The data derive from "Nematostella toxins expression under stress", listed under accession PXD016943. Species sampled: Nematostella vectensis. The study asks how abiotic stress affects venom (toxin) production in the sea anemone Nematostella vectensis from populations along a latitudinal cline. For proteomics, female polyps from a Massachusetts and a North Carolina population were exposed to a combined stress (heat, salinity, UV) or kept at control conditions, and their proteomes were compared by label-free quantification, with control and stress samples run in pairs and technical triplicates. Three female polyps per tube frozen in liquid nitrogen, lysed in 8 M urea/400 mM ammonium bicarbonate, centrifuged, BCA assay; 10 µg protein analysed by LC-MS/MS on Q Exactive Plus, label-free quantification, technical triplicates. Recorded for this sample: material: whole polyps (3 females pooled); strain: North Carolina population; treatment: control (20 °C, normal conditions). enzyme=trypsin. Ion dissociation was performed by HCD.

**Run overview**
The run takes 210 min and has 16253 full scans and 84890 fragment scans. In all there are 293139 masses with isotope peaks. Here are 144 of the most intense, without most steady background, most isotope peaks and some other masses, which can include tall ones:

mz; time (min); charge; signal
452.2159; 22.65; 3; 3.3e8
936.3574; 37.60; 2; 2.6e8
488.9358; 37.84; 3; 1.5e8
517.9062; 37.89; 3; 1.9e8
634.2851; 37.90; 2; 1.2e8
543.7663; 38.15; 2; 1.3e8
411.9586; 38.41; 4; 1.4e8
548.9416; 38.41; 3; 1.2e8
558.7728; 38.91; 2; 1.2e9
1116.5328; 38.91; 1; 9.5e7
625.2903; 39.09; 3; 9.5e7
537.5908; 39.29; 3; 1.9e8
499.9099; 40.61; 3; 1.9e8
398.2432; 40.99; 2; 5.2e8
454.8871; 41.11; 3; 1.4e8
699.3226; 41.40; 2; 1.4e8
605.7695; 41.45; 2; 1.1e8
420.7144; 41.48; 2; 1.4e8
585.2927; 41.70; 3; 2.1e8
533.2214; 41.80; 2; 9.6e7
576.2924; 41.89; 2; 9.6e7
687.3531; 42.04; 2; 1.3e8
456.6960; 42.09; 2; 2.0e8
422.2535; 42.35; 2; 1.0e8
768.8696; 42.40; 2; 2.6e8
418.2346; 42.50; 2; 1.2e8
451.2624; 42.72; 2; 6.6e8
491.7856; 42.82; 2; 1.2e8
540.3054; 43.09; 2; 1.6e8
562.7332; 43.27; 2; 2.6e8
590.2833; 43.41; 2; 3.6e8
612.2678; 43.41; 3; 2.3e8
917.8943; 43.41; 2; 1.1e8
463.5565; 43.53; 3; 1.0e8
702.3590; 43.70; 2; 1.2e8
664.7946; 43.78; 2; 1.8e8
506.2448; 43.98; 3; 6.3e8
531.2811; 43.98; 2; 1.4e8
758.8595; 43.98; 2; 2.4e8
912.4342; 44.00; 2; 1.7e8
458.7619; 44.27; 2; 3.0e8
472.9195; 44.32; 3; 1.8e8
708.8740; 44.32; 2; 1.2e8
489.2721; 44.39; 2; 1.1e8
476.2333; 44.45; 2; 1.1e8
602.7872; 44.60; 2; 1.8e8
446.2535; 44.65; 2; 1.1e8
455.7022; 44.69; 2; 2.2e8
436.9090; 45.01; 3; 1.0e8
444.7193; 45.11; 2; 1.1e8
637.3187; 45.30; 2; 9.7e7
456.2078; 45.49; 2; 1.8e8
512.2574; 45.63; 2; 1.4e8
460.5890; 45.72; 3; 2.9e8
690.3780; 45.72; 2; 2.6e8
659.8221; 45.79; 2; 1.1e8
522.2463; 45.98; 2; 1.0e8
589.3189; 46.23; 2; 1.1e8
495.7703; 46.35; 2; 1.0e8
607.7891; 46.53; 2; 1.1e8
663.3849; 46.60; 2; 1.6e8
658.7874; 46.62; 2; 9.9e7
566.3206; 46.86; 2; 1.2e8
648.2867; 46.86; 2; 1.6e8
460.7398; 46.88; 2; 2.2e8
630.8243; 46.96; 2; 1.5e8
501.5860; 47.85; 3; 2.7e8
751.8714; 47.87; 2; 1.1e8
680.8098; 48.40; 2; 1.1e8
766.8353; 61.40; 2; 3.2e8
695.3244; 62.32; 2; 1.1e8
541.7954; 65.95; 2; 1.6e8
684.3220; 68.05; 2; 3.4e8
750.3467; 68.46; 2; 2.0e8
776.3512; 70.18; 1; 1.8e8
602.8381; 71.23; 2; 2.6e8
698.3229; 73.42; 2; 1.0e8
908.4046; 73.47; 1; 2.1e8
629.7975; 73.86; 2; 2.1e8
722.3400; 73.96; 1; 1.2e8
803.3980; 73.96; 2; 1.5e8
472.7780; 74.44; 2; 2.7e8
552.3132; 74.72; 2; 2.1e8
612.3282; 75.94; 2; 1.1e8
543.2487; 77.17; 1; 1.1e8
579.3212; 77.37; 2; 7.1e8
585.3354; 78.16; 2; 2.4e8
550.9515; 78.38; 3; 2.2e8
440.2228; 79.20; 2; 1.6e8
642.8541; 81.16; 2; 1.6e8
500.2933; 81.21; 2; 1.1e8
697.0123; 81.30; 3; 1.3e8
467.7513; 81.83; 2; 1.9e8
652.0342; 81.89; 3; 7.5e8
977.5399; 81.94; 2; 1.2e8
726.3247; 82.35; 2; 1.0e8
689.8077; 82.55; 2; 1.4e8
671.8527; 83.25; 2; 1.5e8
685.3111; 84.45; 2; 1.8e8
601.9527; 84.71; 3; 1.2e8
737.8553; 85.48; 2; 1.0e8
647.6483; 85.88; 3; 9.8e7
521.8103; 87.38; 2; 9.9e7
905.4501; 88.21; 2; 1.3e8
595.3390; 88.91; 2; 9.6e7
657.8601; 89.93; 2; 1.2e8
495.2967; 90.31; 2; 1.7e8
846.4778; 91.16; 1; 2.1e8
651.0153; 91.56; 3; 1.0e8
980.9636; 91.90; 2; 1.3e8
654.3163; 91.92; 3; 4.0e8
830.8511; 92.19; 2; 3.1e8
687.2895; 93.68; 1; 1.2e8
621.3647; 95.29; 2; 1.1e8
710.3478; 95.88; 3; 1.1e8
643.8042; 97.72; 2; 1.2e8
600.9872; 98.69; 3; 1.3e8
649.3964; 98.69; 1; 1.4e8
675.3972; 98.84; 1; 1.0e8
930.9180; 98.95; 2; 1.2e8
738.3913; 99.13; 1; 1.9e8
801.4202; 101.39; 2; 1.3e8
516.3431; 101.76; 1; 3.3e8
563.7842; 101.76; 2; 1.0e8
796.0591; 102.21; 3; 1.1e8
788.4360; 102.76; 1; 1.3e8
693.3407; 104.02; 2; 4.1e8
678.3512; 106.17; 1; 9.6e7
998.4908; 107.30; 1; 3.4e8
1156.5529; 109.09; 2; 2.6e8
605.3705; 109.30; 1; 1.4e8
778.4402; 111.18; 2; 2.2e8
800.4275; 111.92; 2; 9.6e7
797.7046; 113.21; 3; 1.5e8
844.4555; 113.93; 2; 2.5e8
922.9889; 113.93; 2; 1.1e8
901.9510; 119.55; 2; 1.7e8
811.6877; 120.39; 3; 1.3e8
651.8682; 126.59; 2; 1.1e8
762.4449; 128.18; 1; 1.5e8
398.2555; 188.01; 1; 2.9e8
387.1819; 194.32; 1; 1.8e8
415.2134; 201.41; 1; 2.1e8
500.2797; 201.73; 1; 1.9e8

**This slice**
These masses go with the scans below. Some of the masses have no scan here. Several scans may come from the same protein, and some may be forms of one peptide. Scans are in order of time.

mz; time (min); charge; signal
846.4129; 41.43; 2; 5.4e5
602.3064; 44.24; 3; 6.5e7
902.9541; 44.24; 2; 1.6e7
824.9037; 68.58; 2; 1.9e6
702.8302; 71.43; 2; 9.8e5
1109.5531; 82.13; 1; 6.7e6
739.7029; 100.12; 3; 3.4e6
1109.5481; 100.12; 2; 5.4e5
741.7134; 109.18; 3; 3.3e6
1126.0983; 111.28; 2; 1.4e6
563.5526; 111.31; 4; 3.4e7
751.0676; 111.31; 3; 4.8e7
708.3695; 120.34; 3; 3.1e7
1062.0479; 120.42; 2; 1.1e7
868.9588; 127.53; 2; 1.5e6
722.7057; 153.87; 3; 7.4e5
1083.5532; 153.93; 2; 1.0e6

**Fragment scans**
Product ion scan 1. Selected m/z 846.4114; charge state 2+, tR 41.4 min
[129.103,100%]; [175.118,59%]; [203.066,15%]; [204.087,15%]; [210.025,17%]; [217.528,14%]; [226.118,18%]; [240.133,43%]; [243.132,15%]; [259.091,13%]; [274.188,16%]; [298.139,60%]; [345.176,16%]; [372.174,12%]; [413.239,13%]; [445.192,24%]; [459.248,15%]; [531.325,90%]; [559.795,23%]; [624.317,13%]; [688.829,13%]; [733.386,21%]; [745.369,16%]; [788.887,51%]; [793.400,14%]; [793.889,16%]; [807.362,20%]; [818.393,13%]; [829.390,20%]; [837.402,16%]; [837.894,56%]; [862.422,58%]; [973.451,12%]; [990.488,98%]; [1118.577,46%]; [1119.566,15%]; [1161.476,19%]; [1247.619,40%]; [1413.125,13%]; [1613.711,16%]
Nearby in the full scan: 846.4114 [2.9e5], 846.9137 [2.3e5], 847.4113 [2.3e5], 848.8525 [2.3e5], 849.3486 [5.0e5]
Ion assignments: 175.118 [y_1 +R]; 274.188 [y_2 +V]; 531.325 [y_5 +GTV]; 733.386 [y_7 +SD]; 862.422 [y_8 +E]; 990.488 [y_9 +Q]; 1118.577 [y_10 +K]; 559.795 [y_10^2]; 1247.619 [y_11 +E]; 624.317 [y_11^2]; 688.829 [y_12^2 +E]; 745.369 [y_13^2 +L]; 788.887 [y_14^2 +S]; 203.066 [b_2 +DS]; 445.192 [b_4 +LE]; 1161.476 [b_10]; 973.451 [y_9-17]; 298.139 [b_3-18]; 837.402 [precursor-18^2]; 837.894 [precursor-17^2]; 243.132 [int(LE)]; 259.091 [int(EE)]; 372.174 [int(LEE)]
Candidate peptides:
#1 DSLEEKQESDGTVVR (prob. 99%)
Protein: Tropomyosin (NEMVEDRAFT_v1g109978, A7S9G3)

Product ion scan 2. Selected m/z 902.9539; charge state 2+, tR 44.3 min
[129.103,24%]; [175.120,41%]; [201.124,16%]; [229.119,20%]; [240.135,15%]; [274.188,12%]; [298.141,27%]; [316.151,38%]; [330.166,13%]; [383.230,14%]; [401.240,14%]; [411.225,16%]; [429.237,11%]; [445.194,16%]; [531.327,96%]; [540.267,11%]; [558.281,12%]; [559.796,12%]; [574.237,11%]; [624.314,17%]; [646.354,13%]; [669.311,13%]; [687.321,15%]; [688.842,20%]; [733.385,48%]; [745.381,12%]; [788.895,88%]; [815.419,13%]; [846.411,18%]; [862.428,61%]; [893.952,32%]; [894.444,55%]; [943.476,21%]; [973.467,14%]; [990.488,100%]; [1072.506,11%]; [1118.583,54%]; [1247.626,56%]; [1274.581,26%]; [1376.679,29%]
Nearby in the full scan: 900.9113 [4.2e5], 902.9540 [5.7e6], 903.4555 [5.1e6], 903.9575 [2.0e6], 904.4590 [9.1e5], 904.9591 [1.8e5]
Relative to scan 1, the neutral mass is about 113.09 Da heavier. Recurring here: scan 1's y_9, y_10, y_10^2, y_11, y_11^2, y_12^2, y_13^2 and y_14^2. Shifted by that mass: scan 1's b_2 to 316.151 (b_3 here), b_4 to 558.281 (b_5 here), b_10 to 1274.581 (b_11 here).
Ion assignments: 175.120 [y_1 +R]; 274.188 [y_2 +V]; 531.327 [y_5 +GTV]; 646.354 [y_6 +D]; 733.385 [y_7 +S]; 862.428 [y_8 +E]; 990.488 [y_9 +Q]; 1118.583 [y_10 +K]; 559.796 [y_10^2]; 1247.626 [y_11 +E]; 624.314 [y_11^2]; 1376.679 [y_12 +E]; 688.842 [y_12^2]; 745.381 [y_13^2 +L]; 788.895 [y_14^2 +S]; 846.411 [y_15^2 +D]; 229.119 [b_2 +LD]; 316.151 [b_3 +S]; 429.237 [b_4 +L]; 558.281 [b_5 +E]; 687.321 [b_6 +E]; 815.419 [b_7 +K]; 943.476 [b_8 +Q]; 1274.581 [b_11 +ESD]; 973.467 [y_9-17]; 298.141 [b_3-18]; 411.225 [b_4-18]; 540.267 [b_5-18]; 669.311 [b_6-18]; 201.124 [a_2]; 401.240 [a_4]; 893.952 [precursor-18^2]; 894.444 [precursor-17^2]; 330.166 [int(SLE)]; 445.194 [int(DSLE)]
Candidate peptides:
#1 LDSLEEKQESDGTVVR (prob. 99%)
Protein: Tropomyosin (NEMVEDRAFT_v1g109978, A7S9G3)

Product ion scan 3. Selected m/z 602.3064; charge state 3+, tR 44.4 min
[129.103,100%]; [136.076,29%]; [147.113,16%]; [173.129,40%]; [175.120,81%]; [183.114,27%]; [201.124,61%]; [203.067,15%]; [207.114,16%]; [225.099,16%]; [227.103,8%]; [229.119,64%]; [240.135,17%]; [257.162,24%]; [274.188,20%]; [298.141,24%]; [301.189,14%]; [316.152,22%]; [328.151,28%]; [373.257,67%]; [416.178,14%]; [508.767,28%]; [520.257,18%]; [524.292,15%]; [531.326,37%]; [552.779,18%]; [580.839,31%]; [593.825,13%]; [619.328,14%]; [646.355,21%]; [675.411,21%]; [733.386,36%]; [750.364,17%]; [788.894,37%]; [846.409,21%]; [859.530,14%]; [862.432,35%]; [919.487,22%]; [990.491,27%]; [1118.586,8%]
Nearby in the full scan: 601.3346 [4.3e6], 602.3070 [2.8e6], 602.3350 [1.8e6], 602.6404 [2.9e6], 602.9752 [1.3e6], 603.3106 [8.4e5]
The same neutral mass as scan 2, at another charge and at about the same time. Recurring here: that scan's y_5, y_6, y_7, y_8, y_9, y_10, y_14^2 and y_15^2.
Ion assignments: 175.120 [y_1 +R]; 274.188 [y_2 +V]; 373.257 [y_3 +V]; 531.326 [y_5 +GT]; 646.355 [y_6 +D]; 733.386 [y_7 +S]; 862.432 [y_8 +E]; 990.491 [y_9 +Q]; 1118.586 [y_10 +K]; 788.894 [y_14^2]; 846.409 [y_15^2 +D]; 229.119 [b_2 +LD]; 316.152 [b_3 +S]; 257.162 [y_2-17]; 298.141 [b_3-18]; 201.124 [a_2]; 203.067 [int(DS)]
Candidate peptides:
#1 LDSLEEKQESDGTVVR (prob. 99%)
Protein: Tropomyosin (NEMVEDRAFT_v1g109978, A7S9G3)

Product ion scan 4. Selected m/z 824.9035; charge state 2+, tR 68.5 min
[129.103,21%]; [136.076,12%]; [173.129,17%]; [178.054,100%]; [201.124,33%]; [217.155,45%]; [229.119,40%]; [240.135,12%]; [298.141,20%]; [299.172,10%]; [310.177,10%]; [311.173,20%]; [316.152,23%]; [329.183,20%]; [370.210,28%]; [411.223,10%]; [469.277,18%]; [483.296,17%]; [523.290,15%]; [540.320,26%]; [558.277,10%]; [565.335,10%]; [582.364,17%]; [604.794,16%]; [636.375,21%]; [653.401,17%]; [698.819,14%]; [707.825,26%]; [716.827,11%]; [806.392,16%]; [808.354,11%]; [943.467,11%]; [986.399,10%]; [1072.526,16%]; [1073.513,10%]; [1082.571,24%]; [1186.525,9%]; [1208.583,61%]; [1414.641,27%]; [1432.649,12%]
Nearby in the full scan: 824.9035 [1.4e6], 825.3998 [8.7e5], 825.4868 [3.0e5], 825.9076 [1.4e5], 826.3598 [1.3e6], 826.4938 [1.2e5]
Against scan 2, the neutral mass is about 156.10 Da lighter. The peaks in common include scan 2's b_2, b_3, b_5 and b_8.
Ion assignments: 217.155 [y_2 +VV]; 229.119 [b_2 +LD]; 316.152 [b_3 +S]; 558.277 [b_5 +LE]; 943.467 [b_8 +EKQ]; 1072.526 [b_9 +E]; 1432.649 [b_13]; 716.827 [b_13^2]; 1073.513 [y_10-18]; 298.141 [b_3-18]; 411.223 [b_4-18]; 1414.641 [b_13-18]; 707.825 [b_13-18^2]; 201.124 [a_2]
Candidate peptides:
#1 LDSLEEKQESDGTVV (prob. 90%)
Protein: Tropomyosin (NEMVEDRAFT_v1g109978, A7S9G3)

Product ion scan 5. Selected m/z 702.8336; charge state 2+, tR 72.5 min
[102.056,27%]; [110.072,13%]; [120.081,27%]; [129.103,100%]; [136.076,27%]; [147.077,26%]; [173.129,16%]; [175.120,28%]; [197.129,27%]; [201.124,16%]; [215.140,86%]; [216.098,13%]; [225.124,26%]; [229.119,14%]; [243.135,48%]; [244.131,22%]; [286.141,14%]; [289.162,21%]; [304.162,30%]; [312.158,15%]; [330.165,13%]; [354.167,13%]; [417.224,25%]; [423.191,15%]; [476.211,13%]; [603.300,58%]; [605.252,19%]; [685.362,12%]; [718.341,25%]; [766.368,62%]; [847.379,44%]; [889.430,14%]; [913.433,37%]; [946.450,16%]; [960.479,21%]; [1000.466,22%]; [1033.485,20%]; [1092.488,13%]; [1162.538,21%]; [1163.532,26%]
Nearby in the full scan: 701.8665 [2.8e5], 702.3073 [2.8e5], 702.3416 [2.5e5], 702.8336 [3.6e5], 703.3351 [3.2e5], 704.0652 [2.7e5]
Ion assignments: 175.120 [y_1 +R]; 304.162 [y_2 +E]; 476.211 [y_4 +GD]; 605.252 [y_5 +E]; 718.341 [y_6 +L]; 847.379 [y_7 +E]; 946.450 [y_8 +V]; 1033.485 [y_9 +S]; 1162.538 [y_10 +E]; 243.135 [b_2 +EL]; 225.124 [b_2-18]; 354.167 [b_3-18]; 102.056 [a_1]; 215.140 [a_2]; 312.158 [int(LES-18)]; 330.165 [int(LES)]; 1163.532 [y_10+i]
Candidate peptides:
#1 ELESVELEGDER (prob. 99%)
Protein: Tropomyosin (NEMVEDRAFT_v1g109978, A7S9G3)

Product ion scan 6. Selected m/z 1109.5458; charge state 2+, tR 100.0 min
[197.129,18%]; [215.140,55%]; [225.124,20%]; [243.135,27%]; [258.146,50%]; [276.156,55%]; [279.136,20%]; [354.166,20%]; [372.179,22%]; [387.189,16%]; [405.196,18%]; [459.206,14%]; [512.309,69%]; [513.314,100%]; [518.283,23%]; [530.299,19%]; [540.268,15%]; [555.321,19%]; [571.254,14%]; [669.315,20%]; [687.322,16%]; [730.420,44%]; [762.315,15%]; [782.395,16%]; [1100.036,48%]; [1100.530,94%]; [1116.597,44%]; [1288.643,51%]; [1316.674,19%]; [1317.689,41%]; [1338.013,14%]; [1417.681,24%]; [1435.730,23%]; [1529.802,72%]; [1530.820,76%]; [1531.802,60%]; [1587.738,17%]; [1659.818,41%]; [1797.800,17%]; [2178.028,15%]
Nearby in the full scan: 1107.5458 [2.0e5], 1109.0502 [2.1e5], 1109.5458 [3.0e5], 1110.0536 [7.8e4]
Ion assignments: 276.156 [y_2 +EK]; 405.196 [y_3 +E]; 518.283 [y_4 +L]; 1116.597 [y_9]; 1288.643 [y_11 +GD]; 1417.681 [y_12 +E]; 1659.818 [y_14 +EL]; 243.135 [b_2 +EL]; 372.179 [b_3 +E]; 459.206 [b_4 +S]; 687.322 [b_6 +VE]; 258.146 [y_2-18]; 387.189 [y_3-18]; 225.124 [b_2-18]; 354.166 [b_3-18]; 540.268 [b_5-18]; 669.315 [b_6-18]; 782.395 [b_7-18]; 215.140 [a_2]; 1100.036 [precursor-18^2]; 1100.530 [precursor-17^2]
Candidate peptides:
#1 ELESVELEGDERLAELEEK as its M+1 isotope (prob. 99%)
Protein: Tropomyosin (NEMVEDRAFT_v1g109978, A7S9G3)

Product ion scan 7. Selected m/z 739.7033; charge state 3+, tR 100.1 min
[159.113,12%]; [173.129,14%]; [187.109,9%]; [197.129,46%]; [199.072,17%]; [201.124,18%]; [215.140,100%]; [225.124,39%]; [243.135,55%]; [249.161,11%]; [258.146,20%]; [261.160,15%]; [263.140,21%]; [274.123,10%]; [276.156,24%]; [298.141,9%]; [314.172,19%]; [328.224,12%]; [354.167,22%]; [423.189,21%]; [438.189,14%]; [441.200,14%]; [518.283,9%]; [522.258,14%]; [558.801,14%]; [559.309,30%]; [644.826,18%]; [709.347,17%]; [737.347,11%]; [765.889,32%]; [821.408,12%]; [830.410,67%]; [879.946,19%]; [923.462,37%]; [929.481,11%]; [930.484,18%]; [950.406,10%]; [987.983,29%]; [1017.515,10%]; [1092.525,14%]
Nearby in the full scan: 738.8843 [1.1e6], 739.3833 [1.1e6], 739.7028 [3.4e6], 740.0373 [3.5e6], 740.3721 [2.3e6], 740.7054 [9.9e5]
Ion assignments: 276.156 [y_2 +EK]; 518.283 [y_4 +LE]; 558.801 [y_9^2]; 644.826 [y_11^2 +GD]; 709.347 [y_12^2 +E]; 765.889 [y_13^2 +L]; 830.410 [y_14^2 +E]; 879.946 [y_15^2 +V]; 923.462 [y_16^2 +S]; 987.983 [y_17^2 +E]; 243.135 [b_2 +EL]; 258.146 [y_2-18]; 821.408 [y_14-18^2]; 225.124 [b_2-18]; 354.167 [b_3-18]; 441.200 [b_4-18]; 215.140 [a_2]; 159.113 [int(SV-28)]; 187.109 [int(SV)]; 314.172 [int(LAE)]
Candidate peptides:
#1 ELESVELEGDERLAELEEK (prob. 99%)
Protein: Tropomyosin (NEMVEDRAFT_v1g109978, A7S9G3)

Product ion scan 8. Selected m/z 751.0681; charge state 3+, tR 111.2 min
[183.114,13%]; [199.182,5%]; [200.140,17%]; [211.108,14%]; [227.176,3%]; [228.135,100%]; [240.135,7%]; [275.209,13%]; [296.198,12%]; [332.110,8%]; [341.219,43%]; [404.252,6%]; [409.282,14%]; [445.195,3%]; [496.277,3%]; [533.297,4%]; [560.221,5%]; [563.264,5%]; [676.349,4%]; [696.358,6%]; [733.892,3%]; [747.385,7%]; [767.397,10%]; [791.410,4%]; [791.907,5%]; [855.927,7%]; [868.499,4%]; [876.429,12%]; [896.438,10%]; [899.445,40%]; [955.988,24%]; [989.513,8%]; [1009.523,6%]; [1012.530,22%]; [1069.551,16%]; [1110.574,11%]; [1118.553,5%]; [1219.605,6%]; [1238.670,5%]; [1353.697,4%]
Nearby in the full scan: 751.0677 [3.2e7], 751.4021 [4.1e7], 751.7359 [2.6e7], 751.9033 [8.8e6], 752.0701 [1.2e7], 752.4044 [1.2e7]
Ion assignments: 275.209 [y_2 +KK]; 404.252 [y_3 +E]; 533.297 [y_4 +E]; 696.358 [y_5 +Y]; 767.397 [y_6 +A]; 896.438 [y_7 +E]; 1009.523 [y_8 +L]; 1110.574 [y_9 +T]; 1238.670 [y_10 +K]; 1353.697 [y_11 +D]; 733.892 [y_12^2 +L]; 791.410 [y_13^2 +D]; 855.927 [y_14^2 +E]; 899.445 [y_15^2 +S]; 955.988 [y_16^2 +L]; 1012.530 [y_17^2 +L]; 1069.551 [y_18^2 +N]; 228.135 [b_2 +IN]; 341.219 [b_3 +L]; 211.108 [b_2-17]; 200.140 [a_2]; 199.182 [int(LL-28)]; 227.176 [int(LL)]; 332.110 [int(SED)]; 445.195 [int(LSED)]; 791.907 [y_13^2+i]
Candidate peptides:
#1 INLLSEDLDKTLEAYEEKK (prob. 99%)
Protein: Tropomyosin (NEMVEDRAFT_v1g109978, A7S9G3)

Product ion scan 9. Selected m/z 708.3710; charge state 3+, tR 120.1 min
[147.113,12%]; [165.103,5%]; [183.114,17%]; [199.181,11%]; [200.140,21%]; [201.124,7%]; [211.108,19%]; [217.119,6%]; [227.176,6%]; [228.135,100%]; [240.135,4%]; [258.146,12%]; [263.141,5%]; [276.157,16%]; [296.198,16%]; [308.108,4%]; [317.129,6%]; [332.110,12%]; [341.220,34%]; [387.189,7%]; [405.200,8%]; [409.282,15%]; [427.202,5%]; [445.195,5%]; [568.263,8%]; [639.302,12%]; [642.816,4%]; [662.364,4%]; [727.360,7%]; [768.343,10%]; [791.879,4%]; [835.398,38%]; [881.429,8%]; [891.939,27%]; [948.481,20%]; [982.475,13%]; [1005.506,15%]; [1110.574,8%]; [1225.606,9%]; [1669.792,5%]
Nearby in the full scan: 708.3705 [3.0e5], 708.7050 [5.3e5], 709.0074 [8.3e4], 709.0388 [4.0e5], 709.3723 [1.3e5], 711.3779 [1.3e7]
Against scan 8, the neutral mass is about 128.09 Da lighter. The peaks in common include scan 8's b_2 and b_3. Shifted by that mass: scan 8's y_2 to 147.113 (y_1 here), y_3 to 276.157 (y_2 here), y_4 to 405.200 (y_3 here), y_5 to 568.263 (y_4 here), y_6 to 639.302 (y_5 here).
Ion assignments: 147.113 [y_1 +K]; 276.157 [y_2 +E]; 405.200 [y_3 +E]; 568.263 [y_4 +Y]; 639.302 [y_5 +A]; 768.343 [y_6 +E]; 881.429 [y_7 +L]; 982.475 [y_8 +T]; 1110.574 [y_9 +K]; 1225.606 [y_10 +D]; 727.360 [y_12^2 +DL]; 791.879 [y_13^2 +E]; 1669.792 [y_14 +S]; 835.398 [y_14^2]; 891.939 [y_15^2 +L]; 948.481 [y_16^2 +L]; 1005.506 [y_17^2 +N]; 228.135 [b_2 +IN]; 341.220 [b_3 +L]; 258.146 [y_2-18]; 387.189 [y_3-18]; 211.108 [b_2-17]; 200.140 [a_2]; 183.114 [int(LS-18)]; 199.181 [int(LL-28)]; 201.124 [int(LS)]; 227.176 [int(LL)]; 332.110 [int(SED)]; 445.195 [int(LSED)]
Candidate peptides:
#1 INLLSEDLDKTLEAYEEK (prob. 99%)
Protein: Tropomyosin (NEMVEDRAFT_v1g109978, A7S9G3)

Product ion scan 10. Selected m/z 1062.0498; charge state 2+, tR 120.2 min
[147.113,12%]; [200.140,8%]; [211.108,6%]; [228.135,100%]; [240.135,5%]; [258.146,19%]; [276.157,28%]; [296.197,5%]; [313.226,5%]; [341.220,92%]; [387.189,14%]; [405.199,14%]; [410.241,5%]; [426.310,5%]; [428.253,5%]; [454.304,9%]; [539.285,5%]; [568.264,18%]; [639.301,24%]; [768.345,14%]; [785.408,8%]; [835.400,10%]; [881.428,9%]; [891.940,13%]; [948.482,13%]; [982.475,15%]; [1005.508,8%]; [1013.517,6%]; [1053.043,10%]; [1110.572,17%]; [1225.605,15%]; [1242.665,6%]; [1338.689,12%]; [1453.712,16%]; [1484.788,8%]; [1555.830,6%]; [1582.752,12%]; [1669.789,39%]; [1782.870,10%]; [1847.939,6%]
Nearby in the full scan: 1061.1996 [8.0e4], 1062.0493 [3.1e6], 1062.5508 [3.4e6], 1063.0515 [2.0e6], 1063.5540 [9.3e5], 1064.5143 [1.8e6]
The same neutral mass as scan 9, in a different charge state and at about the same time. The peaks in common include that scan's y_8, y_9, y_10, y_14, y_14^2, y_15^2, y_16^2 and y_17^2.
Ion assignments: 147.113 [y_1 +K]; 276.157 [y_2 +E]; 405.199 [y_3 +E]; 568.264 [y_4 +Y]; 639.301 [y_5 +A]; 768.345 [y_6 +E]; 881.428 [y_7 +L]; 982.475 [y_8 +T]; 1110.572 [y_9 +K]; 1225.605 [y_10 +D]; 1338.689 [y_11 +L]; 1453.712 [y_12 +D]; 1582.752 [y_13 +E]; 1669.789 [y_14 +S]; 835.400 [y_14^2]; 1782.870 [y_15 +L]; 891.940 [y_15^2]; 948.482 [y_16^2 +L]; 1005.508 [y_17^2 +N]; 228.135 [b_2 +IN]; 341.220 [b_3 +L]; 454.304 [b_4 +L]; 785.408 [b_7 +SED]; 1013.517 [b_9 +LD]; 1242.665 [b_11 +KT]; 1484.788 [b_13 +LE]; 1555.830 [b_14 +A]; 1847.939 [b_16 +YE]; 258.146 [y_2-18]; 387.189 [y_3-18]; 211.108 [b_2-17]; 200.140 [a_2]; 313.226 [a_3]; 426.310 [a_4]; 1053.043 [precursor-18^2]; 428.253 [int(NLLS)]
Candidate peptides:
#1 INLLSEDLDKTLEAYEEK (prob. 99%)
Protein: Tropomyosin (NEMVEDRAFT_v1g109978, A7S9G3)

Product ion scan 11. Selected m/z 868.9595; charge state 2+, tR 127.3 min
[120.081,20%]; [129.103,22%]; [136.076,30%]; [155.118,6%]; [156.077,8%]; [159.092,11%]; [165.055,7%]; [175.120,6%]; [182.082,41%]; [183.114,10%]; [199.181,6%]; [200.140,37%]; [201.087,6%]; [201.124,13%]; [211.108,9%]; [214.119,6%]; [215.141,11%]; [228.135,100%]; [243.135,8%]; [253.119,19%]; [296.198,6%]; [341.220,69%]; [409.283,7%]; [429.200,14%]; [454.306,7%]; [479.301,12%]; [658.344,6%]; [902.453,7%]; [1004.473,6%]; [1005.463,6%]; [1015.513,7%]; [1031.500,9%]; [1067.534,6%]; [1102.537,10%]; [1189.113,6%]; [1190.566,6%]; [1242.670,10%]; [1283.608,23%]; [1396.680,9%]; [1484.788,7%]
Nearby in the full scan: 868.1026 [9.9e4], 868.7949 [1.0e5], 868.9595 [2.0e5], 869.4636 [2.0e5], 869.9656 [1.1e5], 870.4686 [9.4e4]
Relative to scan 10, this peptide measures about 386.18 Da lighter. The peaks in common include that scan's b_2, b_3, b_4, b_11 and b_13. Shifted by that mass: scan 10's y_4 to 182.082 (y_1 here), y_5 to 253.119 (y_2 here), y_12 to 1067.534 (y_9 here), y_14 to 1283.608 (y_11 here), y_15 to 1396.680 (y_12 here).
Ion assignments: 182.082 [y_1 +Y]; 253.119 [y_2 +A]; 1067.534 [y_9]; 1283.608 [y_11 +SE]; 1396.680 [y_12 +L]; 228.135 [b_2 +IN]; 341.220 [b_3 +L]; 454.306 [b_4 +L]; 1242.670 [b_11]; 1484.788 [b_13 +LE]; 211.108 [b_2-17]; 200.140 [a_2]; 183.114 [int(LS-18)]; 201.087 [int(EA)]; 201.124 [int(LS)]; 215.141 [int(TL)]; 243.135 [int(LE)]; 136.076 [immonium Y]
Candidate peptides:
#1 INLLSEDLDKTLEAY (prob. 99%)
Protein: Tropomyosin (NEMVEDRAFT_v1g109978, A7S9G3)

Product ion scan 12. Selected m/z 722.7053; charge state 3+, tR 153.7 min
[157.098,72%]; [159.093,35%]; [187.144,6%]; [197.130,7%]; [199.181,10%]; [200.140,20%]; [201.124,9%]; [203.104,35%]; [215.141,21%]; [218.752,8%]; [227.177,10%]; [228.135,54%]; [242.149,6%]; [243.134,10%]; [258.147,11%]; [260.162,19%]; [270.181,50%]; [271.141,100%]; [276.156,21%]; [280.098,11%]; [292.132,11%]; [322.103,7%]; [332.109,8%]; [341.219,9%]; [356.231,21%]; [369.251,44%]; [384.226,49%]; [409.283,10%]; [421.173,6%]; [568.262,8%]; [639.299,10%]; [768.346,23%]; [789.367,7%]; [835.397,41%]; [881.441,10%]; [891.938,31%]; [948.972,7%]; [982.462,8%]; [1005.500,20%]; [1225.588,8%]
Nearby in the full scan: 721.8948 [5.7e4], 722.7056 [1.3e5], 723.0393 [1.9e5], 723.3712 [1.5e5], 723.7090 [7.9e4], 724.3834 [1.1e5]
Against scan 9, this peptide measures about 43.00 Da heavier. Recurring here: that scan's y_4, y_5, y_6, y_7, y_10, y_14^2, y_15^2 and y_17^2. Moved by the same mass: scan 9's b_2 to 271.141, b_3 to 384.226.
Ion assignments: 276.156 [y_2 +EK]; 203.104 [y_3^2 +E]; 568.262 [y_4 +Y]; 639.299 [y_5 +A]; 768.346 [y_6 +E]; 881.441 [y_7 +L]; 1225.588 [y_10 +DKT]; 835.397 [y_14^2]; 891.938 [y_15^2 +L]; 1005.500 [y_17^2 +NL]; 157.098 [b_1 +(carb)-I]; 271.141 [b_2 +N]; 384.226 [b_3 +L]; 258.147 [y_2-18]; 356.231 [a_3]; 187.144 [int(TL-28)]; 197.130 [int(TL-18)]; 199.181 [int(LL-28)]; 200.140 [int(NL-28)]; 201.124 [int(LS)]; 215.141 [int(TL)]; 227.177 [int(LL)]; 228.135 [int(NL)]; 243.134 [int(LE)]; 332.109 [int(SED)]; 341.219 [int(NLL)]
Candidate peptides:
#1 (carb)-INLLSEDLDKTLEAYEEK (prob. 90%)
Protein: Tropomyosin (NEMVEDRAFT_v1g109978, A7S9G3)

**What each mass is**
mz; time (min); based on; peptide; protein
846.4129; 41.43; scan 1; DSLEEKQESDGTVVR; Tropomyosin (A7S9G3)
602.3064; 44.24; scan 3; LDSLEEKQESDGTVVR; Tropomyosin (A7S9G3)
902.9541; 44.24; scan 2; LDSLEEKQESDGTVVR; Tropomyosin (A7S9G3)
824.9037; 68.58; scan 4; LDSLEEKQESDGTVV; Tropomyosin (A7S9G3)
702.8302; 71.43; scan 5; ELESVELEGDER; Tropomyosin (A7S9G3)
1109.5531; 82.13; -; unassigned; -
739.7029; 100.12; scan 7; ELESVELEGDERLAELEEK; Tropomyosin (A7S9G3)
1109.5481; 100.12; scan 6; ELESVELEGDERLAELEEK as its M+1 isotope; Tropomyosin (A7S9G3)
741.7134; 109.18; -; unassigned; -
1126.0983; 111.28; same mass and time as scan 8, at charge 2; INLLSEDLDKTLEAYEEKK; Tropomyosin (A7S9G3)
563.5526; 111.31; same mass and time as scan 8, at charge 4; INLLSEDLDKTLEAYEEKK; Tropomyosin (A7S9G3)
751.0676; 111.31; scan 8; INLLSEDLDKTLEAYEEKK; Tropomyosin (A7S9G3)
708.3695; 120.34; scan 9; INLLSEDLDKTLEAYEEK; Tropomyosin (A7S9G3)
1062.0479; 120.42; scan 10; INLLSEDLDKTLEAYEEK; Tropomyosin (A7S9G3)
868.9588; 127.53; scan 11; INLLSEDLDKTLEAY; Tropomyosin (A7S9G3)
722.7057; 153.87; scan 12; (carb)-INLLSEDLDKTLEAYEEK; Tropomyosin (A7S9G3)
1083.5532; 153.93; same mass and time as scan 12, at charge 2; (carb)-INLLSEDLDKTLEAYEEK; Tropomyosin (A7S9G3)

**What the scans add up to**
- Scans 1, 2, 3, 4, 5, 6, 7, 8, 9, 10, 11 and 12: 8 peptides of Tropomyosin (NEMVEDRAFT_v1g109978, A7S9G3). These scans cover residues 50-68 and 71-105 of its 244 residues.